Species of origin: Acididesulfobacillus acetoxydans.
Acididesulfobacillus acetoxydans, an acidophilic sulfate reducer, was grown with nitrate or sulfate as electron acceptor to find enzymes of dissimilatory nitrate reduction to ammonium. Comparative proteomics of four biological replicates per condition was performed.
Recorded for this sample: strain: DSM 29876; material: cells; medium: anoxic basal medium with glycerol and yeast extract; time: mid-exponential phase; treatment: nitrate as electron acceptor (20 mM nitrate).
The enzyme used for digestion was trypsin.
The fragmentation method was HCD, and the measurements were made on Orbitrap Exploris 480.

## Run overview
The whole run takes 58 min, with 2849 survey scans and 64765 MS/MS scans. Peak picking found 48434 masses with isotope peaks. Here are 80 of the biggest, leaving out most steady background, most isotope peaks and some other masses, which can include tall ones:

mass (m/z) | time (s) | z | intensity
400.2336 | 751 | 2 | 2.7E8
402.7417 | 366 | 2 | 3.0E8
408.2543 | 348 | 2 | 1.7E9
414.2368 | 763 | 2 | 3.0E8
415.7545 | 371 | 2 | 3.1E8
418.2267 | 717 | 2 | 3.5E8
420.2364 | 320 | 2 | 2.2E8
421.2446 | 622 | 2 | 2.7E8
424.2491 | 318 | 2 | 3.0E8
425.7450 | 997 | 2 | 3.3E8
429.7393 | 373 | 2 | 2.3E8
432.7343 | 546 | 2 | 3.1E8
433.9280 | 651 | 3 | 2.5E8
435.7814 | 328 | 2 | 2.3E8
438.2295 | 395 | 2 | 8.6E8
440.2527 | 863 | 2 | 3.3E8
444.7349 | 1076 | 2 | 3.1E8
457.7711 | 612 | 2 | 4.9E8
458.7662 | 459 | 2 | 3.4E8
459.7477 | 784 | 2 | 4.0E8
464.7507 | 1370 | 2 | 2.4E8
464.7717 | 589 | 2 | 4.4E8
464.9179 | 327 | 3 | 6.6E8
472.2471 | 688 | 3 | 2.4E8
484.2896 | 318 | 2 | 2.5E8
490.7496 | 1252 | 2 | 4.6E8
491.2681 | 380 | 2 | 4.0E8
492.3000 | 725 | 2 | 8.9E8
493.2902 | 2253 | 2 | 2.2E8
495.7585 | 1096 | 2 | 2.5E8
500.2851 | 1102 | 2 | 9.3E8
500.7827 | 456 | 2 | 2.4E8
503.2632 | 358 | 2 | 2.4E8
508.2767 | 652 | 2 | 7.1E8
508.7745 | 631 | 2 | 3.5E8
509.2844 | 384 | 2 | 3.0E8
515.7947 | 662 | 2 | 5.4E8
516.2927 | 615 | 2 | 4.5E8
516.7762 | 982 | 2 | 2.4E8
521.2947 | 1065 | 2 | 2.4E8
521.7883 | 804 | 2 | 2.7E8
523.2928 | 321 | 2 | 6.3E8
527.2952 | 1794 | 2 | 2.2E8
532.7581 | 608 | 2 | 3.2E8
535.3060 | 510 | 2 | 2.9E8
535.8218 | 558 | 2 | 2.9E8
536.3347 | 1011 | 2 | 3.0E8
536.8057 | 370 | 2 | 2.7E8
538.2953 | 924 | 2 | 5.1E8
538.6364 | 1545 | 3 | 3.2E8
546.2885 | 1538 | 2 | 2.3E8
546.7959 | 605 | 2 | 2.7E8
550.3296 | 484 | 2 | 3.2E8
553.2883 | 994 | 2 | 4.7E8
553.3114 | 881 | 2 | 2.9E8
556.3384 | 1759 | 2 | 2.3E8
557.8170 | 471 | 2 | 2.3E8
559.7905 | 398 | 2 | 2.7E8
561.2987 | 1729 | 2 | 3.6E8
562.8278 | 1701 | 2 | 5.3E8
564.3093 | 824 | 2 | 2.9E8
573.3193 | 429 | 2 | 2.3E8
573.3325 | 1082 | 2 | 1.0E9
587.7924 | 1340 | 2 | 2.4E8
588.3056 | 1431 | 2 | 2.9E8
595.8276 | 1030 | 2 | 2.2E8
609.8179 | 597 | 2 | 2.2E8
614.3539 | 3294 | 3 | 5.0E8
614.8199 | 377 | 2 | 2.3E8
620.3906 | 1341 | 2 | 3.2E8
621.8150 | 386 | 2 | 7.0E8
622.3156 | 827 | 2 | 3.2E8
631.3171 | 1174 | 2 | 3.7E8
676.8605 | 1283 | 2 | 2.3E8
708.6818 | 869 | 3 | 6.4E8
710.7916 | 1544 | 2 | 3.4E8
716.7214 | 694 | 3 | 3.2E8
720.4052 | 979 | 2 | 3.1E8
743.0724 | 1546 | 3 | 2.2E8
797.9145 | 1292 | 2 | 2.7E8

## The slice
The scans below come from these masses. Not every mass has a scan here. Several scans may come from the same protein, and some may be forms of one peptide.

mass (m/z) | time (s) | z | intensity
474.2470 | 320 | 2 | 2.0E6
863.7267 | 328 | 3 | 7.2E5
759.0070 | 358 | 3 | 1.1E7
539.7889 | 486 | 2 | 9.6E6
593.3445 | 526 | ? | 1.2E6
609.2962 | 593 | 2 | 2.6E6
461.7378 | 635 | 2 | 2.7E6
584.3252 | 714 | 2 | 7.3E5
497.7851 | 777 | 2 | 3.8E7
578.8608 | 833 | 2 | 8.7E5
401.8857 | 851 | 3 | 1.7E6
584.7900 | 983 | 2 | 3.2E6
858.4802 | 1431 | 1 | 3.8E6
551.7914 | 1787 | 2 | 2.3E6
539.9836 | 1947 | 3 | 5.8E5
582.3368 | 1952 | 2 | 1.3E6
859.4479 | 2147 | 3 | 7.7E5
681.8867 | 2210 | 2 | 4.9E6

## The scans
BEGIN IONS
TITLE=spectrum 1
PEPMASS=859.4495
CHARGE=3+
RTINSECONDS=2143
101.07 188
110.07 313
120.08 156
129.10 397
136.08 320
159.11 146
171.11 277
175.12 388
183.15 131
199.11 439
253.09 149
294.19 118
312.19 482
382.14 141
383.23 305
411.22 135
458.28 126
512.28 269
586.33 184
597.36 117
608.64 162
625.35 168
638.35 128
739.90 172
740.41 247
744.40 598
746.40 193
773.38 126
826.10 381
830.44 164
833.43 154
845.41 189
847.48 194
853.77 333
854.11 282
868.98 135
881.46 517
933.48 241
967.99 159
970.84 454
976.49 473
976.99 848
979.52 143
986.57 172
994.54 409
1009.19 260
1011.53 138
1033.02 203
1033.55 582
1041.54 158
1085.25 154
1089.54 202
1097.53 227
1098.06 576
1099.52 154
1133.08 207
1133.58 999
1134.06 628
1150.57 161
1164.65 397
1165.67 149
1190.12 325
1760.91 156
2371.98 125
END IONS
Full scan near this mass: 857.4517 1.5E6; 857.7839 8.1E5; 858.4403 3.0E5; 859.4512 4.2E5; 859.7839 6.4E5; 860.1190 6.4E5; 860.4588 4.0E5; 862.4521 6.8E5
Rank 1: TPLAELSEEQWQGLLHGTQSPVR [secure]
Protein: UvrABC system protein A (uvrA, A0A8S0Y1N1)
Ion assignments:
- immonium Q, 101.07
- immonium H, 110.07
- a2, 171.11
- y1, 175.12
- b2, 199.11
- b3-H2O, 294.19
- b3, 312.19
- b4, 383.23
- internal PLAE, 411.22
- b5, 512.28
- y5, 586.33
- a6, 597.36
- b6, 625.35
- y12-NH3^2, 638.35
- y13^2, 739.90
- y7, 744.40
- precursor-NH3^3, 853.77
- y8, 881.46
- y17-NH3^2, 967.99
- y17^2, 976.49
- y17^2+i, 976.99
- y9, 994.54
- y18^2, 1033.02
- y19^2, 1097.53
- y20^2, 1133.08
- y11, 1164.65

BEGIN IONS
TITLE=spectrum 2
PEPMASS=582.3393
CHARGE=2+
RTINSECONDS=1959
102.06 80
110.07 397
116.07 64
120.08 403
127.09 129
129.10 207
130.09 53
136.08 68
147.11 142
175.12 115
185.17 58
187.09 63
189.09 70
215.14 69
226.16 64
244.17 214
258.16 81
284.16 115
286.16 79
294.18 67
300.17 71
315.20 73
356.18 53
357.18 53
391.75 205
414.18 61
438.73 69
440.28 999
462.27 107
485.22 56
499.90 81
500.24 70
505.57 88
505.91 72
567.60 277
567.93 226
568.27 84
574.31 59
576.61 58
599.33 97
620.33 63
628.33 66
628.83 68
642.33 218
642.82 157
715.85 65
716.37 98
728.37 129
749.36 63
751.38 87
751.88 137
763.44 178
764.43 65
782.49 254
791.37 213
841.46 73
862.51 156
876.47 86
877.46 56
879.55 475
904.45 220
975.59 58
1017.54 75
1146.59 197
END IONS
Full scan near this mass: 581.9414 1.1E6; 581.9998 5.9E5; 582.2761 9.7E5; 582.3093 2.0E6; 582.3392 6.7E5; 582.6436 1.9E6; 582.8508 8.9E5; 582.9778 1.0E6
Rank 1: STLVNELIFK [probable]
Protein: UvrABC system protein A (uvrA, A0A8S0Y1N1)
Ion assignments:
- immonium E, 102.06
- immonium F, 120.08
- y1-H2O, 129.10
- y1-NH3, 130.09
- y1, 147.11
- b2, 189.09
- b3-H2O, 284.16
- y2, 294.18
- y6, 763.44
- y7, 862.51
- y8, 975.59
Another precursor seems to contribute: FDDRVTGLLEHFAPK (3+, m/z 582.31): y2 244.17, y3 315.20, y4 462.27, y5 599.33, y6 728.37, b7 791.37, y7 841.46, b8 904.45, b9 1017.54, b10 1146.59

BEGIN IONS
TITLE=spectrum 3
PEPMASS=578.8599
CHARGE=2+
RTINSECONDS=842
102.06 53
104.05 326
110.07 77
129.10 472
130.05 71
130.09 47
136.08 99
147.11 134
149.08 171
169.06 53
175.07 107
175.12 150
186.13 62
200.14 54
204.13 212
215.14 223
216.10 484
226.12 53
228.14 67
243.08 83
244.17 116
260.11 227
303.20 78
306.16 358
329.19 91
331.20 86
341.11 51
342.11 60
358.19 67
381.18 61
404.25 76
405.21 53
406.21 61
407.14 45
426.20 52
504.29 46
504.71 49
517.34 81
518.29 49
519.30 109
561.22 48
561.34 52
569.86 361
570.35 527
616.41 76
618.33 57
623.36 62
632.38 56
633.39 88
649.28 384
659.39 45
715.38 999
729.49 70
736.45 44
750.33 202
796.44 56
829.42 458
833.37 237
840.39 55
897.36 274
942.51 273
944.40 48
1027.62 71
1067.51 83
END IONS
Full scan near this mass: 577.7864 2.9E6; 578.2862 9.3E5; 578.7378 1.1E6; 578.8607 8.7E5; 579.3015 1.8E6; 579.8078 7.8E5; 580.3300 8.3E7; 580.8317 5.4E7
Rank 1: QGNKLVLTVGK [secure]
Protein: Large ribosomal subunit protein uL6 (rplF, A0A8S0XAN4)
Ion assignments:
- y1-H2O, 129.10
- y1-NH3, 130.09
- y1, 147.11
- b2-NH3, 169.06
- y2-H2O, 186.13
- y2, 204.13
- y3, 303.20
- y4, 404.25
- y5, 517.34
- precursor-H2O^2, 569.86
- precursor-NH3^2, 570.35
- y6, 616.41
- b6-NH3, 623.36
- y7, 729.49
- b7-NH3, 736.45
Another precursor seems to contribute: MQM[Oxidation]TPMDMR (2+, m/z 578.74): y1 175.12, b2 260.11, y2 306.16, b3 407.14, y5 649.28, y6 750.33, y7 897.36

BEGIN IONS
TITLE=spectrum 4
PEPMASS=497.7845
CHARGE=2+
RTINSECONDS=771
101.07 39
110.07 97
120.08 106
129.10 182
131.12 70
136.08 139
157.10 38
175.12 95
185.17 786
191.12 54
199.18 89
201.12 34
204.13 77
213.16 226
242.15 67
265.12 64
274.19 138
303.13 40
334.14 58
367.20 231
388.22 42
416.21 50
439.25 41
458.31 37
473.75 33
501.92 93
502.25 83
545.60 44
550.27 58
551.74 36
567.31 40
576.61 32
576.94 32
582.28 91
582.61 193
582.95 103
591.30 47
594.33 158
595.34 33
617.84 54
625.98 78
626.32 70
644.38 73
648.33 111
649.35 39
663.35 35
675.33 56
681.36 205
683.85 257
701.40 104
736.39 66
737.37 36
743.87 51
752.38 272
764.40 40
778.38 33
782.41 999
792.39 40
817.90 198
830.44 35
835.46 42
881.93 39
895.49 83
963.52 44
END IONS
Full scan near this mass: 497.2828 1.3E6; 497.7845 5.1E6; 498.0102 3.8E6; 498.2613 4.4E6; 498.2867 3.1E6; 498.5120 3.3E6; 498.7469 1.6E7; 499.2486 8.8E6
Rank 1: VITSGGIYGK [secure]
Protein: Preprotein translocase, YajC subunit (DEACI_2351, A0A8S0WP49)
Ion assignments:
- y1-H2O, 129.10
- immonium Y, 136.08
- a2, 185.17
- y2, 204.13
- b2, 213.16
- internal TSGG, 303.13
- y3, 367.20
- y9-H2O^2, 439.25
- y6, 594.33
- y7-H2O, 663.35
- y7, 681.36
- y8-H2O, 764.40
- y8, 782.41
- b9-H2O, 830.44
- y9, 895.49

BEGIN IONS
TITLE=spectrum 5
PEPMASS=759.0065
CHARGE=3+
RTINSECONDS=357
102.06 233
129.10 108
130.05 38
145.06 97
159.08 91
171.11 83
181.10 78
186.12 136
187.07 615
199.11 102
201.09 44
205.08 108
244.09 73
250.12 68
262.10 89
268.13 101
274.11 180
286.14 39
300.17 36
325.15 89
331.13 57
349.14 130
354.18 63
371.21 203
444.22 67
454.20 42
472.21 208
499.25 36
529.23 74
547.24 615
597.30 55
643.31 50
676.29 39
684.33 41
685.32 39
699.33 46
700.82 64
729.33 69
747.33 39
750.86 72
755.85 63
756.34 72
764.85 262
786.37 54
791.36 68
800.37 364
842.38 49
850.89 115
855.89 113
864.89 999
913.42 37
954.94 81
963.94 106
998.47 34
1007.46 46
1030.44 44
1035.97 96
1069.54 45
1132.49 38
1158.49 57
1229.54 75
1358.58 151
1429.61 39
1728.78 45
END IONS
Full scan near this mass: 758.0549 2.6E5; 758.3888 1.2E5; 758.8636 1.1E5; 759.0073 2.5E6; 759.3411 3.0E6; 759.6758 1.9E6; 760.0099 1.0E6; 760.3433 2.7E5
Rank 1: GKNAPESGKAETDDGAAEPTSGEG [secure]
Protein: Preprotein translocase, YajC subunit (DEACI_2351, A0A8S0WP49)
Ion assignments:
- immonium E, 102.06
- internal SG, 145.06
- internal PT-CO, 171.11
- internal PT-H2O, 181.10
- b2, 186.12
- y2-H2O, 187.07
- internal PT, 199.11
- internal AE, 201.09
- y2, 205.08
- y3-H2O, 244.09
- y3, 262.10
- internal PTS-H2O, 268.13
- internal ESG, 274.11
- internal PTS, 286.14
- b3, 300.17
- y4-H2O, 331.13
- y4, 349.14
- b4-NH3, 354.18
- b4, 371.21
- internal PTSGE, 472.21
- internal PESGK, 499.25
- y6-H2O, 529.23
- y6, 547.24
- b6, 597.30
- b13^2, 643.31
- y7, 676.29
- b7, 684.33
- b14^2, 700.82
- b15^2, 729.33
- b16-H2O^2, 755.85
- b16-NH3^2, 756.34
- b16^2, 764.85
- b17-H2O^2, 791.36
- b17^2, 800.37
- b18-H2O^2, 855.89
- b18^2, 864.89
- b19^2, 913.42
- b20-H2O^2, 954.94
- b20^2, 963.94
- b21-H2O^2, 998.47
- b21^2, 1007.46
- b22^2, 1035.97
- b11, 1069.54
- b18, 1728.78

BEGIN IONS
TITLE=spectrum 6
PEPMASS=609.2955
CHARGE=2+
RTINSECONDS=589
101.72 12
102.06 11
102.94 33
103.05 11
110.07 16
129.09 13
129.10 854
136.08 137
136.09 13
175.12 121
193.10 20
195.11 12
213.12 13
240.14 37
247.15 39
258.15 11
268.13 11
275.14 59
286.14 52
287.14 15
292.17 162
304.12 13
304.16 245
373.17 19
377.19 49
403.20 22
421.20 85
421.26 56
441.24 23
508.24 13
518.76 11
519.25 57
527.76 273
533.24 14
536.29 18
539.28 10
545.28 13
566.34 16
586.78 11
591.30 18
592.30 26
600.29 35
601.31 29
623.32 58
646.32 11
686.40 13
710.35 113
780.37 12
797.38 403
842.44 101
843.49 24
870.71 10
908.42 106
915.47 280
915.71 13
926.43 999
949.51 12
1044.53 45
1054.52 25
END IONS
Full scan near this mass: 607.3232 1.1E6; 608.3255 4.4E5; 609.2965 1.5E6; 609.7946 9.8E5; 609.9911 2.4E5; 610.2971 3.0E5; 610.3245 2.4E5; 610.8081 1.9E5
Rank 1: YKESSSDFVR [secure]
Protein: UvrABC system protein A (uvrA, A0A8S0Y1N1)
Ion assignments:
- immonium E, 102.06
- immonium Y, 136.08
- y1, 175.12
- internal KE-H2O, 240.14
- internal FV, 247.15
- internal KE, 258.15
- b2-NH3, 275.14
- b2, 292.17
- b3-H2O, 403.20
- y3, 421.26
- b4, 508.24
- y9-H2O^2, 518.76
- y9^2, 527.76
- precursor-H2O^2, 600.29
- y5, 623.32
- y6, 710.35
- y7, 797.38
- y8-H2O, 908.42
- y8, 926.43
- y9, 1054.52
Another precursor seems to contribute: GYRPVINDER (2+, m/z 609.82): y2 304.16, b3 377.19, y5 646.32, b6 686.40, y7 842.44, b8 915.47

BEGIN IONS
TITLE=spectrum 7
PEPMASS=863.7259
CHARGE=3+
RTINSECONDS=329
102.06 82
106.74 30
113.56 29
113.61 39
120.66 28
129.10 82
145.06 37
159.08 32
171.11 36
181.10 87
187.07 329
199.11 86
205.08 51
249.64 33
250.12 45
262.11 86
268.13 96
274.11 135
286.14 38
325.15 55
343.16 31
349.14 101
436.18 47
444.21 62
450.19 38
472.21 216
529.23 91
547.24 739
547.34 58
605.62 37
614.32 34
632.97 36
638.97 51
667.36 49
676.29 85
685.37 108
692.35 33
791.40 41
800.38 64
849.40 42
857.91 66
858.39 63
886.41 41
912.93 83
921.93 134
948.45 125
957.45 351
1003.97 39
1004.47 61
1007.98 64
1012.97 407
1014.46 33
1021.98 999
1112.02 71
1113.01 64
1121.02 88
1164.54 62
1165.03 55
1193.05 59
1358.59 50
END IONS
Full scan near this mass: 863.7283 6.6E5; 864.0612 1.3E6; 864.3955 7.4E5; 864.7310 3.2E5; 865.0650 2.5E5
Compared with scan 5, the neutral mass is about 314.16 Da heavier. Recurring here: that scan's y2, y3, y4, y6 and y7. Shifted by that mass, divided by the ion's charge: that scan's b3 to 614.32 (b6 here), b4 to 685.37 (b7 here), b13^2 to 800.38 (b16^2 here), b14^2 to 857.91 (b17^2 here), b15^2 to 886.41 (b18^2 here).
Rank 1: EGKGKNAPESGKAETDDGAAEPTSGEG [secure]
Protein: Preprotein translocase, YajC subunit (DEACI_2351, A0A8S0WP49)
Ion assignments:
- a1, 102.06
- internal SG, 145.06
- a2, 159.08
- internal PT-CO, 171.11
- internal PT-H2O, 181.10
- b2, 187.07
- internal PT, 199.11
- y2, 205.08
- y3, 262.11
- internal PTS-H2O, 268.13
- internal ESG, 274.11
- internal PTS, 286.14
- internal PTSG, 343.16
- y4, 349.14
- y5, 450.19
- internal PTSGE, 472.21
- y6-H2O, 529.23
- y6, 547.24
- b6, 614.32
- b7-H2O, 667.36
- y7, 676.29
- b7, 685.37
- b14^2, 692.35
- b16^2, 800.38
- b17-NH3^2, 849.40
- b17^2, 857.91
- b18^2, 886.41
- b19-H2O^2, 912.93
- b19^2, 921.93
- b20-H2O^2, 948.45
- b20^2, 957.45
- b21-H2O^2, 1012.97
- b21^2, 1021.98
- b23-H2O^2, 1112.02
- b23^2, 1121.02
- b24^2, 1164.54
- b25^2, 1193.05

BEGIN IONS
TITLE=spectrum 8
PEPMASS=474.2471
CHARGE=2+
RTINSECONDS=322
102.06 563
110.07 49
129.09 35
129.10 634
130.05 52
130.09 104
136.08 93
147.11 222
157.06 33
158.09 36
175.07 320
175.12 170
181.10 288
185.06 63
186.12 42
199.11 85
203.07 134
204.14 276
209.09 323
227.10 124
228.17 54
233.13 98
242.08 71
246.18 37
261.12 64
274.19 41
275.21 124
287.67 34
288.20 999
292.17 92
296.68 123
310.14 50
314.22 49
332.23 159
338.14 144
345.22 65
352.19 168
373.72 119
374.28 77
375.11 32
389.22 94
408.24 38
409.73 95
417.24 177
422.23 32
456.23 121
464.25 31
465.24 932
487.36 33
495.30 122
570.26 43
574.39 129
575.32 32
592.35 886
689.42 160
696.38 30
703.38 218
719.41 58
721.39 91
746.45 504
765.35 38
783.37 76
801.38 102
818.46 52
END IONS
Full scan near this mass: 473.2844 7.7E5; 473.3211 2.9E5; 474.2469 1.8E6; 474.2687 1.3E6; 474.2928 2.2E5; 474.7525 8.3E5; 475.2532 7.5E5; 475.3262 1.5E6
Rank 1: EPEPYKGK [secure]
Protein: Large ribosomal subunit protein uL6 (rplF, A0A8S0XAN4)
Ion assignments:
- a1, 102.06
- y1-H2O, 129.10
- y1-NH3, 130.09
- immonium Y, 136.08
- y1, 147.11
- y2-H2O, 186.12
- a2, 199.11
- y2, 204.14
- b2-H2O, 209.09
- b2, 227.10
- internal PY-CO, 233.13
- internal PY, 261.12
- internal YK, 292.17
- y5^2, 296.68
- y3-H2O, 314.22
- y3, 332.23
- b3-H2O, 338.14
- y6-H2O^2, 352.19
- internal PYK, 389.22
- y7^2, 409.73
- precursor-H2O^2, 465.24
- y4, 495.30
- y5-NH3, 575.32
- y5, 592.35
- y6-H2O, 703.38
- y6, 721.39
- b7-H2O, 783.37
- b7, 801.38

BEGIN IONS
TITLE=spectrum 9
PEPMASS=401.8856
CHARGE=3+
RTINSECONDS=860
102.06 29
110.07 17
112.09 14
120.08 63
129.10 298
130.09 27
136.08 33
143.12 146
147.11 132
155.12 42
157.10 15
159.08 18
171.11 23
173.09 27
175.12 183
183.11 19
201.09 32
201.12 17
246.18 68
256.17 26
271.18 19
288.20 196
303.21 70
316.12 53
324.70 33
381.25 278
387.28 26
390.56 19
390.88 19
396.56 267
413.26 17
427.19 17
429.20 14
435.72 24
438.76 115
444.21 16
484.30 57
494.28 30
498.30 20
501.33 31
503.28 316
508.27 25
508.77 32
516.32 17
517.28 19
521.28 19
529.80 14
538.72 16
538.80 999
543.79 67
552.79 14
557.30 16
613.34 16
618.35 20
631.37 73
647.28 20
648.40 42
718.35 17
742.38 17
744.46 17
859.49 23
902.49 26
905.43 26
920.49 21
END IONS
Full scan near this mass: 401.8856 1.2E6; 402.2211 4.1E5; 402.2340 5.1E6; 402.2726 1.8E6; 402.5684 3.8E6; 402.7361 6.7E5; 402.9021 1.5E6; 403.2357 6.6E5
Rank 1: GIKYEN[Ammonia-loss]EVIR [favoured]
Protein: Large ribosomal subunit protein uL6 (rplF, A0A8S0XAN4), if the peptide is right
Ion assignments:
- immonium E, 102.06
- immonium R-NH3, 112.09
- immonium Y, 136.08
- a2, 143.12
- b2, 171.11
- y1, 175.12
- y2-NH3, 271.18
- y2, 288.20
- y3, 387.28
- y7-H2O^2, 444.21
- y4-H2O, 498.30
- y8-H2O^2, 508.27
- y8-NH3^2, 508.77
- y4, 516.32
- y8^2, 517.28
- y5, 613.34
- y6, 742.38
- y7, 905.43

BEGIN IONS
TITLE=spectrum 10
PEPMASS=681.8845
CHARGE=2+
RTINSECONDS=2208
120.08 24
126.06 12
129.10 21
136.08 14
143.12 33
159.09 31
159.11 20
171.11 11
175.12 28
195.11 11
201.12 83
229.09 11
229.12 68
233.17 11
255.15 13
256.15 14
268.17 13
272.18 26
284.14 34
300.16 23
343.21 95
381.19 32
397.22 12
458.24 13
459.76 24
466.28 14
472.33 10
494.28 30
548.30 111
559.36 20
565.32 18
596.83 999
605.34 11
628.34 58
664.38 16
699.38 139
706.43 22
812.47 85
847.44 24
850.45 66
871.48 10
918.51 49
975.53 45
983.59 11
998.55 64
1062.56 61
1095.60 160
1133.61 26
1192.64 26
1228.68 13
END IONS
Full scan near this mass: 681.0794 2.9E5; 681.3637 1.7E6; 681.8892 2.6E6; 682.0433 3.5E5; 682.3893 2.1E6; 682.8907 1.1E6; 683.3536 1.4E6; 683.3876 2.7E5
Rank 1: GLPPWIAGLDAPR [secure]
Protein: Beta-lactamase superfamily domain protein (DEACI_4043, A0A8S0X7D2)
Ion assignments:
- a2, 143.12
- immonium W, 159.09
- b2, 171.11
- y1, 175.12
- internal PP, 195.11
- y2-NH3, 255.15
- internal PW-CO, 256.15
- b3, 268.17
- internal PW, 284.14
- y3, 343.21
- internal PPW, 381.19
- internal PWI, 397.22
- y4, 458.24
- internal LPPW, 494.28
- y10^2, 548.30
- internal PPWIA, 565.32
- y11^2, 596.83
- y6, 628.34
- b6, 664.38
- y7, 699.38
- y8, 812.47
- y9, 998.55
- y10, 1095.60
- y11, 1192.64
Another precursor seems to contribute: DLASGPDFSALLR (2+, m/z 681.36): b2 229.12, b3 300.16, y4 472.33, y5 559.36, y6 706.43, y8 918.51, y9 975.53, y10 1062.56, y11 1133.61

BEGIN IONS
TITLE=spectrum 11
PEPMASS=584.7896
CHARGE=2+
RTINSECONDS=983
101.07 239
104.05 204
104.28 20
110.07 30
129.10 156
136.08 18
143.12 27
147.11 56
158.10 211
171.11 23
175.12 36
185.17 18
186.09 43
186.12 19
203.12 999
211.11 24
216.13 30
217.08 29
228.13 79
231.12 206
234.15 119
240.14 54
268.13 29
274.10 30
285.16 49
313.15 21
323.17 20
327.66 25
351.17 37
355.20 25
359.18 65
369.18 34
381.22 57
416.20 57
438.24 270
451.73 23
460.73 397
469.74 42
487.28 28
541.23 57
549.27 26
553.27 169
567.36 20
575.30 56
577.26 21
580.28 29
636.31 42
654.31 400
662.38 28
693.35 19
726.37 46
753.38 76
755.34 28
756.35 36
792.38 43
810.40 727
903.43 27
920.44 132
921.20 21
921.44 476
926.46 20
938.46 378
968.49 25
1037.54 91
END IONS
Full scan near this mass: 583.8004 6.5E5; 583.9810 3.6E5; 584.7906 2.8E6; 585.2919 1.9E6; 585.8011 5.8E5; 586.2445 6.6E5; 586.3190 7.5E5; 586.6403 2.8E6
Rank 1: MVQGVTDGFSK [secure]
Protein: Large ribosomal subunit protein uL6 (rplF, A0A8S0XAN4)
Ion assignments:
- immonium Q, 101.07
- immonium M, 104.05
- y1-H2O, 129.10
- y1, 147.11
- internal QG, 186.09
- a2, 203.12
- y2-H2O, 216.13
- internal TD, 217.08
- internal VQ, 228.13
- b2, 231.12
- y2, 234.15
- y5-H2O^2, 268.13
- internal TDG, 274.10
- internal VQG, 285.16
- y6^2, 327.66
- b3, 359.18
- y3, 381.22
- b4, 416.20
- y4, 438.24
- y9-H2O^2, 460.73
- y9^2, 469.74
- y5, 553.27
- y6-H2O, 636.31
- y6, 654.31
- y7, 753.38
- y8, 810.40
- y9-H2O, 920.44
- y9-NH3, 921.44
- y9, 938.46
- y10, 1037.54

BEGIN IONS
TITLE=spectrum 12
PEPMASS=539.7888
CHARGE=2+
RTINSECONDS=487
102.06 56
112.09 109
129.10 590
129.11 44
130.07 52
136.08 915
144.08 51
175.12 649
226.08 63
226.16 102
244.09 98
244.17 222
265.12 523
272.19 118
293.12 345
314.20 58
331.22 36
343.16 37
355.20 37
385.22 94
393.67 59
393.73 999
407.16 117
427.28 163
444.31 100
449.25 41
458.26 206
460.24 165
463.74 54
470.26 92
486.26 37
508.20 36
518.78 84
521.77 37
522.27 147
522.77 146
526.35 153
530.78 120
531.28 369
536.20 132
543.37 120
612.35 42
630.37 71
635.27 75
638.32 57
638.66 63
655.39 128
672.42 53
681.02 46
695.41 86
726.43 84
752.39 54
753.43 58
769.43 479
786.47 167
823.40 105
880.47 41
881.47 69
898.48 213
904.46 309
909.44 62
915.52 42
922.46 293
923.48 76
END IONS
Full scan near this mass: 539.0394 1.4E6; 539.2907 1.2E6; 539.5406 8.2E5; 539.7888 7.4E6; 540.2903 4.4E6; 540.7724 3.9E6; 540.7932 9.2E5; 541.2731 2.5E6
Rank 1: YENEVIRR [secure]
Protein: Large ribosomal subunit protein uL6 (rplF, A0A8S0XAN4)
Ion assignments:
- immonium E, 102.06
- immonium R-NH3, 112.09
- immonium R, 129.11
- immonium Y, 136.08
- y1, 175.12
- internal EN-H2O, 226.08
- internal EN, 244.09
- a2, 265.12
- y4^2, 272.19
- b2, 293.12
- y2-NH3, 314.20
- y2, 331.22
- internal NEV, 343.16
- y6-NH3^2, 385.22
- y6^2, 393.73
- b3, 407.16
- y3-NH3, 427.28
- y3, 444.31
- y7-H2O^2, 449.25
- y7^2, 458.26
- a4, 508.20
- y4-NH3, 526.35
- precursor-H2O^2, 530.78
- precursor-NH3^2, 531.28
- b4, 536.20
- y4, 543.37
- b5, 635.27
- y5-NH3, 655.39
- y5, 672.42
- y6-NH3, 769.43
- y6, 786.47
- y7-NH3, 898.48
- b7, 904.46
- y7, 915.52

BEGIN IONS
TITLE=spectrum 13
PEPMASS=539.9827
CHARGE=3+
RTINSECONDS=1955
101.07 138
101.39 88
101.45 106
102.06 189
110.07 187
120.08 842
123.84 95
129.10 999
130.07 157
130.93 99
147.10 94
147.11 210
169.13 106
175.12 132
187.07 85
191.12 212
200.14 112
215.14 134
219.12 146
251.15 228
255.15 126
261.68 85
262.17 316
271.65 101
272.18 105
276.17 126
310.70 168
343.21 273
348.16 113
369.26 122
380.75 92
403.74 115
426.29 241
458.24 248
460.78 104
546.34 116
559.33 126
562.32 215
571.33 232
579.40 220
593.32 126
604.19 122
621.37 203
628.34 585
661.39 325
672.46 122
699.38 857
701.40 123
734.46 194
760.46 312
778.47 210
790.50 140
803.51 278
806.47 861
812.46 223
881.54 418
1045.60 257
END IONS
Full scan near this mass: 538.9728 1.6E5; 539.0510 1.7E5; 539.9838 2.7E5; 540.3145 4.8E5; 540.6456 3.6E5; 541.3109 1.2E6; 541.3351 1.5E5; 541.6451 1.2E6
Against scan 10, this peptide measures about 255.17 Da heavier. Recurring here: scan 10's y1, y3, y4, y6, y7 and y8. Shifted by that mass: that scan's b2 to 426.29 (b4 here).
Rank 1: VRGLPPWIAGLDAPR [secure]
Protein: Beta-lactamase superfamily domain protein (DEACI_4043, A0A8S0X7D2)
Ion assignments:
- b2-NH3^2, 120.08
- y1, 175.12
- y2-NH3, 255.15
- b5^2, 262.17
- y2, 272.18
- b6^2, 310.70
- y3, 343.21
- b7^2, 403.74
- b4, 426.29
- y4, 458.24
- y5, 571.33
- y6, 628.34
- y7, 699.38
- a7, 778.47
- b7, 806.47
- y8, 812.46
Another precursor seems to contribute: FAELLGEVVVADTKK (3+, m/z 540.31): y1 147.11, b2 219.12, b3 348.16, y5 562.32, y6 661.39, y7 760.46, y10 1045.60

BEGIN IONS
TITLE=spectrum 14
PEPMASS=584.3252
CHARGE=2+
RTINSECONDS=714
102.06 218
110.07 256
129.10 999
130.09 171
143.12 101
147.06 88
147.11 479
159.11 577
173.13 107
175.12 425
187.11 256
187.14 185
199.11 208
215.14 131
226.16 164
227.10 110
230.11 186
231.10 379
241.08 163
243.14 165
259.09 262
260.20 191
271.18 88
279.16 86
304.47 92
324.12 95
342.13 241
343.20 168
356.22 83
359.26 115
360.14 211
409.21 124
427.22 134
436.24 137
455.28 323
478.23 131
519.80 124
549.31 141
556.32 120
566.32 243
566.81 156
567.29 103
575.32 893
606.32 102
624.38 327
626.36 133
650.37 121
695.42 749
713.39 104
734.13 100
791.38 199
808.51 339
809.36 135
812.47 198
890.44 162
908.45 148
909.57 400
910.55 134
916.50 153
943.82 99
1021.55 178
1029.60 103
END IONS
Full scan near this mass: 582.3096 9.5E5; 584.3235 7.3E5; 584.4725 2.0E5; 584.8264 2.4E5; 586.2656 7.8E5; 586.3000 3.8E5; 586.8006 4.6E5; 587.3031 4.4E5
Rank 1: EETIAHQVLK [secure]
Protein: UvrABC system protein A (uvrA, A0A8S0Y1N1)
Ion assignments:
- a1, 102.06
- immonium H, 110.07
- y1-H2O, 129.10
- y1-NH3, 130.09
- y1, 147.11
- internal TI-CO, 187.14
- internal TI, 215.14
- a2, 231.10
- b2-H2O, 241.08
- b2, 259.09
- y2, 260.20
- b3-H2O, 342.13
- y3, 359.26
- b3, 360.14
- internal AHQV, 436.24
- y8^2, 455.28
- y9^2, 519.80
- precursor-H2O^2, 575.32
- y5, 624.38
- y6, 695.42
- b7-H2O, 791.38
- y7, 808.51
- b8-H2O, 890.44
- b8, 908.45
- y8, 909.57
- b9, 1021.55

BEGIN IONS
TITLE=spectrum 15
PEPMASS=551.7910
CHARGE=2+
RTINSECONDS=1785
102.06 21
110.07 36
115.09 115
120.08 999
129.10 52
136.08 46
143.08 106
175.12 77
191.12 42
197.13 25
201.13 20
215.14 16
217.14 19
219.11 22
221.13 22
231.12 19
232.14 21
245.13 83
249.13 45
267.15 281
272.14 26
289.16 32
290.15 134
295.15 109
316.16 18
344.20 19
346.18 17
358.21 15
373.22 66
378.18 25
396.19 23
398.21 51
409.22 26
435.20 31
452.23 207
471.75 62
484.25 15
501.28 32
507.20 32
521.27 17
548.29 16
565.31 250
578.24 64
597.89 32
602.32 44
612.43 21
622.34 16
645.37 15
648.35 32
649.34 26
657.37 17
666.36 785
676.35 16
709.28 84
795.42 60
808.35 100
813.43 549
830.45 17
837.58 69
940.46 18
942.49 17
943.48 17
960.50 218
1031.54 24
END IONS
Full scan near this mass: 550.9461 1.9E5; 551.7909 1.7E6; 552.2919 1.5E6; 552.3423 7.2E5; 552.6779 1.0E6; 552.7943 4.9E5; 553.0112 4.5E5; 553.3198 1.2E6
Rank 1: AAFFTLYNR [secure]
Protein: Beta-lactamase superfamily domain protein (DEACI_4043, A0A8S0X7D2)
Ion assignments:
- a2, 115.09
- immonium F, 120.08
- immonium Y, 136.08
- b2, 143.08
- y1, 175.12
- internal AF-CO, 191.12
- internal TL-H2O, 197.13
- internal TL, 215.14
- internal AF, 219.11
- internal FT-CO, 221.13
- internal FT-H2O, 231.12
- internal FT, 249.13
- internal FF-CO, 267.15
- b3-H2O, 272.14
- y2, 289.16
- b3, 290.15
- internal FF, 295.15
- internal FFT-H2O, 378.18
- internal FFT, 396.19
- y6-H2O^2, 398.21
- y3-NH3, 435.20
- y3, 452.23
- y7-H2O^2, 471.75
- y4, 565.31
- y5-H2O, 648.35
- y5, 666.36
- y6-H2O, 795.42
- y6, 813.43
- y7-H2O, 942.49
- y7, 960.50
- y8, 1031.54
Another precursor seems to contribute: GKYTVEFDLTQPTR (3+, m/z 552.29): y3 373.22, y4 501.28, y5 602.32, y7 830.45

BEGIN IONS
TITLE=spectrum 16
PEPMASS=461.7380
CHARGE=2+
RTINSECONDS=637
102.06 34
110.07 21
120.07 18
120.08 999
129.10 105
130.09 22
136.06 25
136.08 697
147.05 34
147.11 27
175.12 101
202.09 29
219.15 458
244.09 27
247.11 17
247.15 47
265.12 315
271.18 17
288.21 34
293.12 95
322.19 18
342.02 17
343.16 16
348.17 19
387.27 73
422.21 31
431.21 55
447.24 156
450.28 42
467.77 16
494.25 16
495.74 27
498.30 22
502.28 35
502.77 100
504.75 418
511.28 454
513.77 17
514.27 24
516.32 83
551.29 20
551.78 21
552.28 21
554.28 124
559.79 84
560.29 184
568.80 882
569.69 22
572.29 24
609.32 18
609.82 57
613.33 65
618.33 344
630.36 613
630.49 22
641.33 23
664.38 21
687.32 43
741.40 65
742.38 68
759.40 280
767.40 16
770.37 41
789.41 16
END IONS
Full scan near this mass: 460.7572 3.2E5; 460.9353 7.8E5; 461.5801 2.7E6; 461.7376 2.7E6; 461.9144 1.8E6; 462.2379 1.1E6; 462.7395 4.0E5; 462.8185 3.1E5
Against scan 12, the neutral mass is about 156.10 Da lighter. The peaks in common include scan 12's b2 and y1. Shifted by that mass: that scan's y3 to 288.21 (y2 here), y4 to 387.27 (y3 here), y5 to 516.32 (y4 here), y6 to 630.36 (y5 here), y7 to 759.40 (y6 here).
Rank 1: YENEVIR [secure]
Protein: Large ribosomal subunit protein uL6 (rplF, A0A8S0XAN4)
Ion assignments:
- immonium E, 102.06
- immonium Y, 136.08
- y1, 175.12
- a2, 265.12
- y2-NH3, 271.18
- y2, 288.21
- b2, 293.12
- internal NEV, 343.16
- y3, 387.27
- y4-H2O, 498.30
- y4, 516.32
- y5-NH3, 613.33
- y5, 630.36
- y6-H2O, 741.40
- y6-NH3, 742.38
- y6, 759.40

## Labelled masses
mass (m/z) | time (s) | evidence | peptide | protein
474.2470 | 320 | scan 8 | EPEPYKGK | rplF
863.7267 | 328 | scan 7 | EGKGKNAPESGKAETDDGAAEPTSGEG | Preprotein translocase, YajC subunit (A0A8S0WP49)
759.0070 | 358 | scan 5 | GKNAPESGKAETDDGAAEPTSGEG | Preprotein translocase, YajC subunit (A0A8S0WP49)
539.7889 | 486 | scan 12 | YENEVIRR | rplF
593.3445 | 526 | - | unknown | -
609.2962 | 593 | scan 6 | YKESSSDFVR | uvrA
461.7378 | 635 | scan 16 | YENEVIR | rplF
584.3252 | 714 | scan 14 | EETIAHQVLK | uvrA
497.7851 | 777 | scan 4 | VITSGGIYGK | Preprotein translocase, YajC subunit (A0A8S0WP49)
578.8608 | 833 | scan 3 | QGNKLVLTVGK | rplF
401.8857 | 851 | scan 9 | GIKYEN[Ammonia-loss]EVIR (uncertain) | rplF, if the peptide is right
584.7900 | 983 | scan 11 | MVQGVTDGFSK | rplF
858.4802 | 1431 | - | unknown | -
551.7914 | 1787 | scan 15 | AAFFTLYNR | Beta-lactamase superfamily domain protein (A0A8S0X7D2)
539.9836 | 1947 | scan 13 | VRGLPPWIAGLDAPR | Beta-lactamase superfamily domain protein (A0A8S0X7D2)
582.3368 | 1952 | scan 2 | STLVNELIFK | uvrA
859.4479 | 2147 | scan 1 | TPLAELSEEQWQGLLHGTQSPVR | uvrA
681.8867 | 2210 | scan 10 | GLPPWIAGLDAPR | Beta-lactamase superfamily domain protein (A0A8S0X7D2)

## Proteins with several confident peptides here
- Scans 1, 2, 6 and 14: 4 peptides of UvrABC system protein A (uvrA, A0A8S0Y1N1). These scans cover residues 334-356, 384-393, 451-460 and 645-654 of its 941 residues.
- Scans 3, 8, 11, 12 and 16: 5 peptides of Large ribosomal subunit protein uL6 (rplF, A0A8S0XAN4). These scans cover residues 75-85, 99-109, 153-160 and 164-171 of its 184 residues. Scan 9 may belong here too.
- Scans 4, 5 and 7: 3 peptides of Preprotein translocase, YajC subunit (DEACI_2351, A0A8S0WP49). These scans cover residues 48-57 and 108-134 of its 134 residues.
- Scans 10, 13 and 15: 3 peptides of Beta-lactamase superfamily domain protein (DEACI_4043, A0A8S0X7D2). These scans cover residues 236-244 and 296-310 of its 434 residues.